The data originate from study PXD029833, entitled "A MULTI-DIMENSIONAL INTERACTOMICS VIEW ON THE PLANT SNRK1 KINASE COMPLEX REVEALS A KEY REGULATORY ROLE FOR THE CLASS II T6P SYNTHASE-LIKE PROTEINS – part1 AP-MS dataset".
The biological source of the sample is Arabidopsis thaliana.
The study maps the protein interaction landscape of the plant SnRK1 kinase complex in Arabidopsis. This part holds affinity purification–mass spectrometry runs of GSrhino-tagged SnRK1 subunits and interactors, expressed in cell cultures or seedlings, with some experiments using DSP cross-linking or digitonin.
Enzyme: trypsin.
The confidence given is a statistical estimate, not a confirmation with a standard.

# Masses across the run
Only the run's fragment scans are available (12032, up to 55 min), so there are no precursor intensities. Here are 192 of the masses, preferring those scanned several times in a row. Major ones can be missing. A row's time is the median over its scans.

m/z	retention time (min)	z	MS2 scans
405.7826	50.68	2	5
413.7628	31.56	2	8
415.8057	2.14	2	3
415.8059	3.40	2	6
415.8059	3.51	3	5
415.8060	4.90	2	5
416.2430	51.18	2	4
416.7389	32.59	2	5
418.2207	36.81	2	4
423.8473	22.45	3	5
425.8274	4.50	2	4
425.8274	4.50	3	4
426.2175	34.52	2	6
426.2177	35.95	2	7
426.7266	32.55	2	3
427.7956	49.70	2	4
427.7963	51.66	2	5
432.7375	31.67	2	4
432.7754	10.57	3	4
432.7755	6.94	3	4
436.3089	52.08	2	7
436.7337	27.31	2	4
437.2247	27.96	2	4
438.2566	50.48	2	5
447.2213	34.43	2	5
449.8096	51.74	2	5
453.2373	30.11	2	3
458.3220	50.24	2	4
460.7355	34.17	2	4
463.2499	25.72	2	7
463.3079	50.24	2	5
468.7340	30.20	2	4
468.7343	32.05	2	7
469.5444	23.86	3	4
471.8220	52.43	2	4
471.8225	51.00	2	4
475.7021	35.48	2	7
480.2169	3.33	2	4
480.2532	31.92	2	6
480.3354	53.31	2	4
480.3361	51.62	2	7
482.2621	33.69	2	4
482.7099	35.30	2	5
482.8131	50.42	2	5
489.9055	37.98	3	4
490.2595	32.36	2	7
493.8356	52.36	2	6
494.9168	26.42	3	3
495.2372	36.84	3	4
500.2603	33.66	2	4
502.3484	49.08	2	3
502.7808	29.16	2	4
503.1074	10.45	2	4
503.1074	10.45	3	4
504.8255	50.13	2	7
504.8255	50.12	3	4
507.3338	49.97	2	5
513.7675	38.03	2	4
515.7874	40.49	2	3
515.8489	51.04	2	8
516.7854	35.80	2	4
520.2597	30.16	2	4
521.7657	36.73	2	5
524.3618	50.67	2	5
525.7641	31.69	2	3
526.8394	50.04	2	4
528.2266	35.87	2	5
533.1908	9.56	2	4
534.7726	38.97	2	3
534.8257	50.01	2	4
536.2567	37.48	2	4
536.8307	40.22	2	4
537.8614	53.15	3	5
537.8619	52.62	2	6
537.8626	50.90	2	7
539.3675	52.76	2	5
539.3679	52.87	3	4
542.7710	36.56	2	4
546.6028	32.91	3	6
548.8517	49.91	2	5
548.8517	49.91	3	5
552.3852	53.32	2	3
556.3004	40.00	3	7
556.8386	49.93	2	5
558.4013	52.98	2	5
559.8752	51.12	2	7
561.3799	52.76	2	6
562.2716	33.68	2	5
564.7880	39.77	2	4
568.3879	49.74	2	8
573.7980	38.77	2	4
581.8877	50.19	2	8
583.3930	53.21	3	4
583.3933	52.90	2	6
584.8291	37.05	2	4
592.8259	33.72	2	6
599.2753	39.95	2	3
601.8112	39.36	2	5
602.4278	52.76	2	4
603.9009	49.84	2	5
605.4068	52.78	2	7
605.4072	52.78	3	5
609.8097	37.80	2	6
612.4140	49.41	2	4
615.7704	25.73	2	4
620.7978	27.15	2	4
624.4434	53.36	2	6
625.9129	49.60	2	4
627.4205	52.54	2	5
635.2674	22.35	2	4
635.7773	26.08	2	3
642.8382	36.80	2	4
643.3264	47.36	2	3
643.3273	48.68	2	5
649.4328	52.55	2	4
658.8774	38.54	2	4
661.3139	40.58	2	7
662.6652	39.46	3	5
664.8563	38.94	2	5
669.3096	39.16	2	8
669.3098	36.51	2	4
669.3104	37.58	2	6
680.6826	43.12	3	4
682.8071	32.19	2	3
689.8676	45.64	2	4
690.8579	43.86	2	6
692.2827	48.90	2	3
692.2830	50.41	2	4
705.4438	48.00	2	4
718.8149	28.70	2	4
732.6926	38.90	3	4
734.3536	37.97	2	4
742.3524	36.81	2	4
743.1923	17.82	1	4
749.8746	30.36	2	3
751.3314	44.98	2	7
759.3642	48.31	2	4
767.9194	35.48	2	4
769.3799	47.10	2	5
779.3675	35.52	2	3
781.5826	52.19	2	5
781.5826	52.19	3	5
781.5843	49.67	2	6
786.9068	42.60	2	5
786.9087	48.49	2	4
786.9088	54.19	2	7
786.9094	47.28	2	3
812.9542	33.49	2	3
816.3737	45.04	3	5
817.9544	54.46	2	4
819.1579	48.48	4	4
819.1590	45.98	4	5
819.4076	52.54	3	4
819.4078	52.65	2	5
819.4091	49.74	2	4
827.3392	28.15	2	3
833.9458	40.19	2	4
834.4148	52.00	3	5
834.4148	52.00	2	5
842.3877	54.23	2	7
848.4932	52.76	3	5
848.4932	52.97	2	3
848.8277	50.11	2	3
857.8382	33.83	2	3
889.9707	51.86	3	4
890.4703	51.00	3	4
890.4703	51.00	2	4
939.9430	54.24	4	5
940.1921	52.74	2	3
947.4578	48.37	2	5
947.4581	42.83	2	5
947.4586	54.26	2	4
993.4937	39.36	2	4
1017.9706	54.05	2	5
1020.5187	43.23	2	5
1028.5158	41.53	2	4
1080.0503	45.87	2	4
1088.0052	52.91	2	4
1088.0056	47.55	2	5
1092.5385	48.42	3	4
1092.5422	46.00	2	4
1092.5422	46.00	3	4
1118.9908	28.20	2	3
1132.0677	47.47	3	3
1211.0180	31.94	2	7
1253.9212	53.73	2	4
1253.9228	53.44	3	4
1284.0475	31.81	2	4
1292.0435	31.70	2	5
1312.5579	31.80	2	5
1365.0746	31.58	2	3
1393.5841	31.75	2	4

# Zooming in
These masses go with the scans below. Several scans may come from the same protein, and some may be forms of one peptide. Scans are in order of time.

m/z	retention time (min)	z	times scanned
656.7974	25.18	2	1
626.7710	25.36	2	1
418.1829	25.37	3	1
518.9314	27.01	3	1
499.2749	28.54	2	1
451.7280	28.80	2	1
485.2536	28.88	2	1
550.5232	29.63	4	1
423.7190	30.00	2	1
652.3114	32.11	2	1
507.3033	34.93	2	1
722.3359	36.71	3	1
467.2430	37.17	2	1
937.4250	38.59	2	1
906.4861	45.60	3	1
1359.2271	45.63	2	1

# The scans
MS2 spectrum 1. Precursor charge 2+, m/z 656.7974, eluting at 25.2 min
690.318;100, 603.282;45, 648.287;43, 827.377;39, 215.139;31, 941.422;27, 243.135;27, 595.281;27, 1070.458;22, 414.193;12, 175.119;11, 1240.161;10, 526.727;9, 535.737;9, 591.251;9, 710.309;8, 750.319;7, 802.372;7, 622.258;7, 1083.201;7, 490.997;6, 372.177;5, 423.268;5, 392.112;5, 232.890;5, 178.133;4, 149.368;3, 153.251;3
Candidates:
1) LEENHSGNQER (prob. 99%)
Marked peaks:
y1 175.119
y5 603.282
y6 690.318
y7 827.377
y7++ 414.193
y8 941.422
y9 1070.458
y9++ 535.737
b2 243.135
b3 372.177
b6 710.309
y9-H2O++ 526.727
y10-H2O++ 591.251
a2 215.139
parent-NH3++ 648.287

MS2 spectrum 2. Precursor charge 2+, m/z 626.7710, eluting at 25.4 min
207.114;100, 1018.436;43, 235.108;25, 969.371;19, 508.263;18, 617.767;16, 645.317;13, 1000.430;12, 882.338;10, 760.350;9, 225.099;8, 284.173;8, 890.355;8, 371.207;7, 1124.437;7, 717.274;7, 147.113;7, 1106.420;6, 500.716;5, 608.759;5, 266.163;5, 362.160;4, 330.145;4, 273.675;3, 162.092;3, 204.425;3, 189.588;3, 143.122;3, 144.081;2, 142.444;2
Candidates:
1) SFEEDHHSHK (prob. 99%)
Marked peaks:
y1 147.113
y2 284.173
y3 371.207
y4 508.263
y5 645.317
y6 760.350
y8 1018.436
b2 235.108
b7 882.338
b8 969.371
b9 1106.420
y2-H2O 266.163
y8-H2O 1000.430
y8-H2O++ 500.716
a2 207.114
parent-H2O++ 617.767
HS internal 225.099
HHS internal 362.160

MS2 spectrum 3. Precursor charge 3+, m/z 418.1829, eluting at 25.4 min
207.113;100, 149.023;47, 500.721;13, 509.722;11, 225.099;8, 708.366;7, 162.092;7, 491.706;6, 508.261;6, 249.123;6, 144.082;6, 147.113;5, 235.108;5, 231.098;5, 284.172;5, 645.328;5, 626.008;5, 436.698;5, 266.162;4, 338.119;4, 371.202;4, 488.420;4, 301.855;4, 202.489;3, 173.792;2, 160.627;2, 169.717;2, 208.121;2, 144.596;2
The same neutral mass as scan 2, in a different charge state and at about the same time. Shared peaks include scan 2's b2, y1, y2, y3, y4 and y5.
Candidates:
1) SFEEDHHSHK (prob. 99%)
Marked peaks:
y1 147.113
y2 284.172
y3 371.202
y4 508.261
y5 645.328
y8++ 509.722
b2 235.108
y2-H2O 266.162
y8-H2O++ 500.721
a2 207.113
HS internal 225.099

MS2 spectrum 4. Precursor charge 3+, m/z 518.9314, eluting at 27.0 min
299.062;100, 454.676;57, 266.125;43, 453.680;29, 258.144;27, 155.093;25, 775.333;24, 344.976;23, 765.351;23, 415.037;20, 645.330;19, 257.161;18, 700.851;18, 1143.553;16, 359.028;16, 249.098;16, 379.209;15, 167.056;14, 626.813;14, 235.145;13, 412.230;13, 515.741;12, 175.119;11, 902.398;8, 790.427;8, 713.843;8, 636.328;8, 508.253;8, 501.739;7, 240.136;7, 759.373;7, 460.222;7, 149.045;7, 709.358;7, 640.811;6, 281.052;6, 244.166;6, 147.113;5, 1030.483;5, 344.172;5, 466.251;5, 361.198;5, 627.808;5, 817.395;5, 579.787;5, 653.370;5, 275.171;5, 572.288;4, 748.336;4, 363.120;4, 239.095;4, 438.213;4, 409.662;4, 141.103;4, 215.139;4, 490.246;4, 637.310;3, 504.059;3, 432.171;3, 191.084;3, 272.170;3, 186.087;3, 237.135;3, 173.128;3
Candidates:
1) HQLEQEHQLHQK (prob. 99%)
Marked peaks:
y1 147.113
y2 275.171
y3 412.230
y5 653.370
y6 790.427
y10++ 645.330
y11++ 709.358
b2 266.125
b3 379.209
b4 508.253
b6 765.351
b7 902.398
b8 1030.483
b8++ 515.741
b9 1143.553
b9++ 572.288
b10++ 640.811
y2-H2O 257.161
y2-NH3 258.144
y9-H2O++ 579.787
y10-H2O++ 636.328
y11-NH3++ 700.851
b2-NH3 249.098
b3-H2O 361.198
b4-H2O 490.246
b6-NH3 748.336

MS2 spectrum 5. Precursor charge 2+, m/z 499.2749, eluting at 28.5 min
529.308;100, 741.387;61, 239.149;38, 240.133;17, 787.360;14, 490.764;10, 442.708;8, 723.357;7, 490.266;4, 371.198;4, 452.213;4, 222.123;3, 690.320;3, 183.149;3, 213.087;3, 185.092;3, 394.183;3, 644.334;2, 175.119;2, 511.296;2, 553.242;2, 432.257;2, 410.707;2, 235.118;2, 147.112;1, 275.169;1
Candidates:
1) QKPDPSLGR (prob. 99%)
Marked peaks:
y1 175.119
y4 432.257
y5 529.308
y6 644.334
y7 741.387
y7++ 371.198
y5-H2O 511.296
b2-H2O 239.149
b2-NH3 240.133
b4-NH3 452.213
parent-H2O++ 490.266
parent-NH3++ 490.764
PS internal 185.092
PD internal 213.087

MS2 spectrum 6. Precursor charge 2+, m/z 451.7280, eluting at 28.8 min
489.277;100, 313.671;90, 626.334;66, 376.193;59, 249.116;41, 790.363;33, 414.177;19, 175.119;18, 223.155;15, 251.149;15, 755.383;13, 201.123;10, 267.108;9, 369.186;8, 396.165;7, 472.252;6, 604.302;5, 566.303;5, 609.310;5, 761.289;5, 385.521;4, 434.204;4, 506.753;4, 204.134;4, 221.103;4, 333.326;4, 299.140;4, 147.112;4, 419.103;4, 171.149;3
Candidates:
1) FEHLSNR (prob. 99%)
Marked peaks:
y1 175.119
y3 376.193
y4 489.277
y5 626.334
y5++ 313.671
y6 755.383
b3 414.177
y4-NH3 472.252
y5-NH3 609.310
y6-H2O++ 369.186
b3-H2O 396.165
LS internal 201.123
HL-CO internal 223.155
HL internal 251.149
EH internal 267.108

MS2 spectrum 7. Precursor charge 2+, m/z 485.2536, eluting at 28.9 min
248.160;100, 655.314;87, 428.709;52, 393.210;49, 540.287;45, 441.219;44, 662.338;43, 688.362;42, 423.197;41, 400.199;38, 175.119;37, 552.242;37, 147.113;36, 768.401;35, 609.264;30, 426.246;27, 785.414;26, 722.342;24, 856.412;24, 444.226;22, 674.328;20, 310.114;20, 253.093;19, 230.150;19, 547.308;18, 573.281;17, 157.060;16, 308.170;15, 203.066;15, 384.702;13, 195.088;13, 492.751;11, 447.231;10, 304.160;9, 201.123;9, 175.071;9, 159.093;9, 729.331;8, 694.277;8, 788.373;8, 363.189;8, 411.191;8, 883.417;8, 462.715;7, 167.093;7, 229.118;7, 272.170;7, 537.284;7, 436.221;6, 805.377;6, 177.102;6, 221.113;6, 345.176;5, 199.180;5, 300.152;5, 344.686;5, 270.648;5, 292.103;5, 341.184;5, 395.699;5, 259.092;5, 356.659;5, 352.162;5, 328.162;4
Candidates:
1) IGHDLADTK (prob. 99%)
Marked peaks:
y1 147.113
y2 248.160
y3 363.189
y5 547.308
y6 662.338
y7++ 400.199
y8 856.412
y8++ 428.709
b3 308.170
b4 423.197
b6++ 304.160
b7 722.342
y2-H2O 230.150
y3-H2O 345.176
b8-H2O 805.377
DLA internal 300.152
GHD internal 310.114
Probably mixed in: SDLDVHER (2+), giving y1 175.119, b2 203.066, y3 441.219, y4 540.287, y5 655.314, y6 768.401

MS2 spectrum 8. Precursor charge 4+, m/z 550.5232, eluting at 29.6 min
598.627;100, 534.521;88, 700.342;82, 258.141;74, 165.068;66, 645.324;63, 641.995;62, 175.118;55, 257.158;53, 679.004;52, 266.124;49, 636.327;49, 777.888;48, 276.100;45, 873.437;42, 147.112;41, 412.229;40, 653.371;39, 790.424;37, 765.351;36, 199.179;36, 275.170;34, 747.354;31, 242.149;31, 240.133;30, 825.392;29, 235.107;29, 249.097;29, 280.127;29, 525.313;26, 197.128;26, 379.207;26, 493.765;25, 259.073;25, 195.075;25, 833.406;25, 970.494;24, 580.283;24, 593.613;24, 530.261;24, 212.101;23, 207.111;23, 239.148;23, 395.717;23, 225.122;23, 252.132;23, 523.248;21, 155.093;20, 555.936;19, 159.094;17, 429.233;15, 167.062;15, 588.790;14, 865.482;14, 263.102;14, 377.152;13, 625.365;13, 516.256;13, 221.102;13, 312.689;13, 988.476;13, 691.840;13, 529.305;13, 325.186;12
Against scan 4, this peptide measures about 644.29 Da heavier. The peaks in common include scan 4's y1, y2, y3, y5, y6 and y10++.
Candidates:
1) M(ox)QLQQHQLEQEHQLHQK (prob. 99%)
Marked peaks:
y1 147.112
y2 275.170
y3 412.229
y4 525.313
y5 653.371
y6 790.424
y6++ 395.717
y9++ 588.790
y10++ 645.324
y12++ 777.888
y15+++ 641.995
b2 276.100
y2-H2O 257.158
y2-NH3 258.141
y10-H2O++ 636.327
y13-NH3++ 833.406
b2-CH4SO 212.101
b2-NH3 259.073
b3-CH4SO 325.186
parent-CH4SO++++ 534.521
HQL internal 379.207

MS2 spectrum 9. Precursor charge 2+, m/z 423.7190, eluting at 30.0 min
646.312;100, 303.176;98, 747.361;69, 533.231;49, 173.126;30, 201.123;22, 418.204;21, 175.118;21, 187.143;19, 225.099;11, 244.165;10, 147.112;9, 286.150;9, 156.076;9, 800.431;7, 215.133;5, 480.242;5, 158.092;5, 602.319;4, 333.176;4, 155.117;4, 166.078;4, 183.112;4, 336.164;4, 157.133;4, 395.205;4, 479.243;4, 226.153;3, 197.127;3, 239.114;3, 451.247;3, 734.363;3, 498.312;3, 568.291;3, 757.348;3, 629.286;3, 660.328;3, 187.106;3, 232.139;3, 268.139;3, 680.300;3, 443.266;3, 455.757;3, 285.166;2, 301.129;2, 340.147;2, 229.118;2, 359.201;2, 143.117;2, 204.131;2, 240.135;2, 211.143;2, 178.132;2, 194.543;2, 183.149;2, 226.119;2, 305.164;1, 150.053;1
Candidates:
1) VTLDDQR (prob. 99%)
Marked peaks:
y1 175.118
y2 303.176
y3 418.204
y4 533.231
y5 646.312
y6 747.361
b2 201.123
y1-NH3 158.092
y2-H2O 285.166
y2-NH3 286.150
y5-NH3 629.286
b2-H2O 183.112
a2 173.126
LD internal 229.118

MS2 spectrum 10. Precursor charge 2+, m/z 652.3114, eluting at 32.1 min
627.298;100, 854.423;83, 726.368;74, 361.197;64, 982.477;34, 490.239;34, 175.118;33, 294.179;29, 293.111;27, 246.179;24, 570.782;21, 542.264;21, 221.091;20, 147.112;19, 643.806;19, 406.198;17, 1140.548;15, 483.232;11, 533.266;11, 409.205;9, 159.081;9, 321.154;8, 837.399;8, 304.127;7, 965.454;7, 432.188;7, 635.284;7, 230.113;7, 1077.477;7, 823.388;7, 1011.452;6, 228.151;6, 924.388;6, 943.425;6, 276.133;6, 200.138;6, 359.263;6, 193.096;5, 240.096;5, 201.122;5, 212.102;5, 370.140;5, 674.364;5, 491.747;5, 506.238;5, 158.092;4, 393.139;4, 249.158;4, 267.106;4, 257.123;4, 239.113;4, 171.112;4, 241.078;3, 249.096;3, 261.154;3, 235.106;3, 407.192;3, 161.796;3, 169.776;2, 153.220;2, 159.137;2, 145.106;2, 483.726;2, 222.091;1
Candidates:
1) YGTQQVHEWR (prob. 99%)
Marked peaks:
y1 175.118
y2 361.197
y3 490.239
y4 627.298
y5 726.368
y6 854.423
y7 982.477
y7++ 491.747
y8++ 542.264
y9 1140.548
y9++ 570.782
b2 221.091
b8 943.425
y1-NH3 158.092
y6-NH3 837.399
y7-NH3 965.454
y7-NH3++ 483.232
y8-H2O++ 533.266
b3-H2O 304.127
b4-H2O 432.188
a2 193.096
parent-NH3++ 643.806
TQ-H2O internal 212.102
TQ internal 230.113
HE-CO internal 239.113
HE-H2O internal 249.096
QQ internal 257.123
HE internal 267.106

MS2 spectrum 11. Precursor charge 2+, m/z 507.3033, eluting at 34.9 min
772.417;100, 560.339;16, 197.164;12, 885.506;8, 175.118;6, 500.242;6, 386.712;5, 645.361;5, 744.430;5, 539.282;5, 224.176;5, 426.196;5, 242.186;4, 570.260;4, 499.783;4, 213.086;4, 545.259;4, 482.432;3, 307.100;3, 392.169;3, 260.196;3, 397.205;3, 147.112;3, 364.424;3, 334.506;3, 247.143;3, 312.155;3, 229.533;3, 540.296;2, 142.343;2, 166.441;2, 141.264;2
Candidates:
1) KLPDVNLSK (prob. 90%)
Marked peaks:
y1 147.112
y5 560.339
y7 772.417
y7++ 386.712
y8 885.506
b2 242.186
b2-H2O 224.176
PD internal 213.086
PDV internal 312.155
PDVN internal 426.196
PDVNL internal 539.282

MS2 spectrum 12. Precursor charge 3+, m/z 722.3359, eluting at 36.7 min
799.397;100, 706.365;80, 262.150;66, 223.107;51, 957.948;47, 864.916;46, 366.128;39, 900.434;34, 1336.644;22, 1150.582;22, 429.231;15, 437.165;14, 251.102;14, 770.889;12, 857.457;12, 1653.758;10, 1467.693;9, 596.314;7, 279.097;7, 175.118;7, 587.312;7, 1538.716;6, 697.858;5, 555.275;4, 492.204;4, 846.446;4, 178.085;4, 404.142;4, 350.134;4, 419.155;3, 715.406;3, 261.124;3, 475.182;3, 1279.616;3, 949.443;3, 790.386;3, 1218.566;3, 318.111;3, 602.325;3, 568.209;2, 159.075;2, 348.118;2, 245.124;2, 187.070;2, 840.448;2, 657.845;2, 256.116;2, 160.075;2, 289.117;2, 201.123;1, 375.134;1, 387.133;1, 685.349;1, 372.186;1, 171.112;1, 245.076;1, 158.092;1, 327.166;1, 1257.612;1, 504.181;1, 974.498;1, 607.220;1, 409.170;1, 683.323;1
Candidates:
1) SYDAMGEPTGAIDNRPIDSR (prob. 99%)
Marked peaks:
y1 175.118
y2 262.150
y5 587.312
y7 857.457
y7++ 429.231
y12++ 657.845
y13++ 706.365
y14++ 770.889
y15++ 799.397
y16++ 864.916
y17++ 900.434
y18++ 957.948
b2 251.102
b3 366.128
b4 437.165
b5 568.209
y1-NH3 158.092
y2-NH3 245.124
y13-NH3++ 697.858
y15-H2O++ 790.386
y18-NH3++ 949.443
b3-H2O 348.118
b4-H2O 419.155
b6-H2O 607.220
a2 223.107
a4 409.170
TG internal 159.075
DA internal 187.070
YD internal 279.097
DAM internal 318.111
PTGA internal 327.166
YDA internal 350.134
DAMG internal 375.134
PTGAID internal 555.275

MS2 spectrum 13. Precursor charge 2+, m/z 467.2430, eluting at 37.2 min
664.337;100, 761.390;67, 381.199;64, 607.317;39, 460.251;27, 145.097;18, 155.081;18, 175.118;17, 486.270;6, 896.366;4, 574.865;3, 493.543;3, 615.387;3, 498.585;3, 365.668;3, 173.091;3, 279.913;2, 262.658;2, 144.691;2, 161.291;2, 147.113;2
Candidates:
1) TAPGFGLDR (prob. 99%)
Marked peaks:
y1 175.118
y4 460.251
y5 607.317
y6 664.337
y7 761.390
y7++ 381.199
b2 173.091
b2-H2O 155.081
a2 145.097

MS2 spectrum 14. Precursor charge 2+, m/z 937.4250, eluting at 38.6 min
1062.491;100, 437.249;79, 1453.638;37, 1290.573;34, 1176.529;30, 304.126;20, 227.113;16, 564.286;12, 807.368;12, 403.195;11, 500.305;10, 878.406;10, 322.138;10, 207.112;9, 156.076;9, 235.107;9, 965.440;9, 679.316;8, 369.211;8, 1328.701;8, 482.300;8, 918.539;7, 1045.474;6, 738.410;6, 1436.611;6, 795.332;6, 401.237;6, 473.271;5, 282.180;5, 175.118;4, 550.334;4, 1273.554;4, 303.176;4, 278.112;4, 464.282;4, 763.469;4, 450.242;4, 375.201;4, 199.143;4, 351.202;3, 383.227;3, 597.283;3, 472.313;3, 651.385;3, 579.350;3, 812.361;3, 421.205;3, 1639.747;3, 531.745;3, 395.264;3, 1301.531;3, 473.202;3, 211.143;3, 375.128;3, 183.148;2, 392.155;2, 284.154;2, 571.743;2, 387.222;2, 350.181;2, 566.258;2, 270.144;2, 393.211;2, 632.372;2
Candidates:
1) SFSVYNNPSAQDNFQR (prob. 99%)
Marked peaks:
y1 175.118
y2 303.176
y3 450.242
y4 564.286
y5 679.316
y6 807.368
y7 878.406
y8 965.440
y9 1062.491
y9++ 531.745
y10 1176.529
y11 1290.573
y12 1453.638
y14 1639.747
b2 235.107
b3 322.138
b4 421.205
b7 812.361
y9-NH3 1045.474
y11-NH3 1273.554
y12-NH3 1436.611
b3-H2O 304.126
b4-H2O 403.195
b5-H2O 566.258
b7-NH3 795.332
a2 207.112
a4 393.211
YN internal 278.112
YNN internal 392.155

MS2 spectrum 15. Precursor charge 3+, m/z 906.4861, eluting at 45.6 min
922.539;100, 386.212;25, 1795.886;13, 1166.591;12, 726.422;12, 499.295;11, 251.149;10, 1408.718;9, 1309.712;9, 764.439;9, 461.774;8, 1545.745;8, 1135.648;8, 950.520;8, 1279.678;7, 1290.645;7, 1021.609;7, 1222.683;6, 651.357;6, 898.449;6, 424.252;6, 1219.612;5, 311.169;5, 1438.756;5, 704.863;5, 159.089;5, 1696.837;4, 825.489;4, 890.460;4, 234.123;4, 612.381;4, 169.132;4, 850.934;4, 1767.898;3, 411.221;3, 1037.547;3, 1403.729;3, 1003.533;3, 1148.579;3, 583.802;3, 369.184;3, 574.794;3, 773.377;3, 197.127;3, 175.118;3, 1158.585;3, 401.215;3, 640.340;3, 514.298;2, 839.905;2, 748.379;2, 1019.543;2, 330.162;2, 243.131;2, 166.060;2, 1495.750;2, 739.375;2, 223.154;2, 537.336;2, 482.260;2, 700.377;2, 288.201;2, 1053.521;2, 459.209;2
Candidates:
1) LHPFGVLWSELESSNVPVNLLPNR (prob. 99%)
Marked peaks:
y1 175.118
y3 386.212
y4 499.295
y5 612.381
y6 726.422
y7 825.489
y8 922.539
y8++ 461.774
y9 1021.609
y10 1135.648
y11 1222.683
y12 1309.712
y13 1438.756
y16 1767.898
b2 251.149
b6 651.357
b7 764.439
b8 950.520
b9 1037.547
b10 1166.591
b10++ 583.802
b11 1279.678
b11++ 640.340
b12 1408.718
b12++ 704.863
b13 1495.750
b13++ 748.379
b15 1696.837
b16 1795.886
b16++ 898.449
b19++ 1053.521
y3-NH3 369.184
b9-H2O 1019.543
b10-H2O 1148.579
b10-H2O++ 574.794
b13-H2O++ 739.375
b15-H2O++ 839.905
a2 223.154
VP-CO internal 169.132
VP internal 197.127
EL internal 243.131
NVP internal 311.169
SEL internal 330.162
PFGV internal 401.215
PVNL internal 424.252
SELE internal 459.209
PFGVL internal 514.298
PVNLL internal 537.336
PFGVLW internal 700.377
Imm-W 159.089

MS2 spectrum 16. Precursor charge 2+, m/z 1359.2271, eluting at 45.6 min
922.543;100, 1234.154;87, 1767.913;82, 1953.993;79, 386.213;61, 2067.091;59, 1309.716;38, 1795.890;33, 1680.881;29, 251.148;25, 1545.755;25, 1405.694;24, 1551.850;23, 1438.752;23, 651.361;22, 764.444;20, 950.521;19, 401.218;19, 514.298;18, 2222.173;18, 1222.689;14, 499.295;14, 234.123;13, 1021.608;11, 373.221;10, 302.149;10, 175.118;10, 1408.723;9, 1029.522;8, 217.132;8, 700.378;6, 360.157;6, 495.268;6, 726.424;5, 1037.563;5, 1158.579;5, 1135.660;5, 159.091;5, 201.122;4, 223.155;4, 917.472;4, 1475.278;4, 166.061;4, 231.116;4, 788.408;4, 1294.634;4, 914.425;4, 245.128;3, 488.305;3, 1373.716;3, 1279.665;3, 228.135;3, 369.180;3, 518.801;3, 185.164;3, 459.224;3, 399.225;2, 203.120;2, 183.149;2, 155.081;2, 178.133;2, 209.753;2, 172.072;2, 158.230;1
Same neutral mass as scan 15, in a different charge state and at about the same time. Recurring here: scan 15's y6, y8, y9, y10, y11, y12, y13 and y16.
Candidates:
1) LHPFGVLWSELESSNVPVNLLPNR (prob. 99%)
Marked peaks:
y1 175.118
y3 386.213
y4 499.295
y6 726.424
y8 922.543
y9 1021.608
y10 1135.660
y11 1222.689
y12 1309.716
y13 1438.752
y14 1551.850
y15 1680.881
y16 1767.913
y17 1953.993
y18 2067.091
y22++ 1234.154
b2 251.148
b4 495.268
b6 651.361
b7 764.444
b8 950.521
b9 1037.563
b11 1279.665
b12 1408.723
b16 1795.890
a2 223.155
PF-CO internal 217.132
NL internal 228.135
PF internal 245.128
PFG internal 302.149
PFGV internal 401.218
PFGVL internal 514.298
PFGVLW internal 700.378
Imm-W 159.091

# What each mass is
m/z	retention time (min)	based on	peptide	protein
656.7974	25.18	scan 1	LEENHSGNQER	At2g02160
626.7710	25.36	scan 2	SFEEDHHSHK	At2g02160
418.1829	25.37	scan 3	SFEEDHHSHK	At2g02160
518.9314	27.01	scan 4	HQLEQEHQLHQK	GYF domain-containing protein (F4I983)
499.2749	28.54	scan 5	QKPDPSLGR	GYF domain-containing protein (F4I983)
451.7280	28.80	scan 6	FEHLSNR	GYF domain-containing protein (F4I983)
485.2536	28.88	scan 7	IGHDLADTK	FIPS5
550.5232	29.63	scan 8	M(ox)QLQQHQLEQEHQLHQK	GYF domain-containing protein (F4I983)
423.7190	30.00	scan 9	VTLDDQR	TIF4A-2
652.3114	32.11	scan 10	YGTQQVHEWR	gpmA2
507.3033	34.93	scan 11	KLPDVNLSK	At2g02160
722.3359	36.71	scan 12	SYDAMGEPTGAIDNRPIDSR	GYF domain-containing protein (F4I983)
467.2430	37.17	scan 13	TAPGFGLDR	GYF domain-containing protein (F4I983)
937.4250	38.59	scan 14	SFSVYNNPSAQDNFQR	GYF domain-containing protein (F4I983)
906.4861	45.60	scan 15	LHPFGVLWSELESSNVPVNLLPNR	GYF domain-containing protein (F4I983)
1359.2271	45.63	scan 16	LHPFGVLWSELESSNVPVNLLPNR	GYF domain-containing protein (F4I983)

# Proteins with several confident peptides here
- Scans 1, 2, 3 and 11: 3 peptides of Zinc finger CCCH domain-containing protein 17 (At2g02160, Q9ZUM0). These scans cover residues 174-182, 460-470 and 508-517 of its 669 residues.
- Scans 4, 5, 6, 8, 12, 13, 14, 15 and 16: 8 peptides of GYF domain-containing protein (At1g24300, F4I983). These scans cover residues 224-232, 285-293, 582-597, 675-718, 740-746 and 819-835 of its 1495 residues.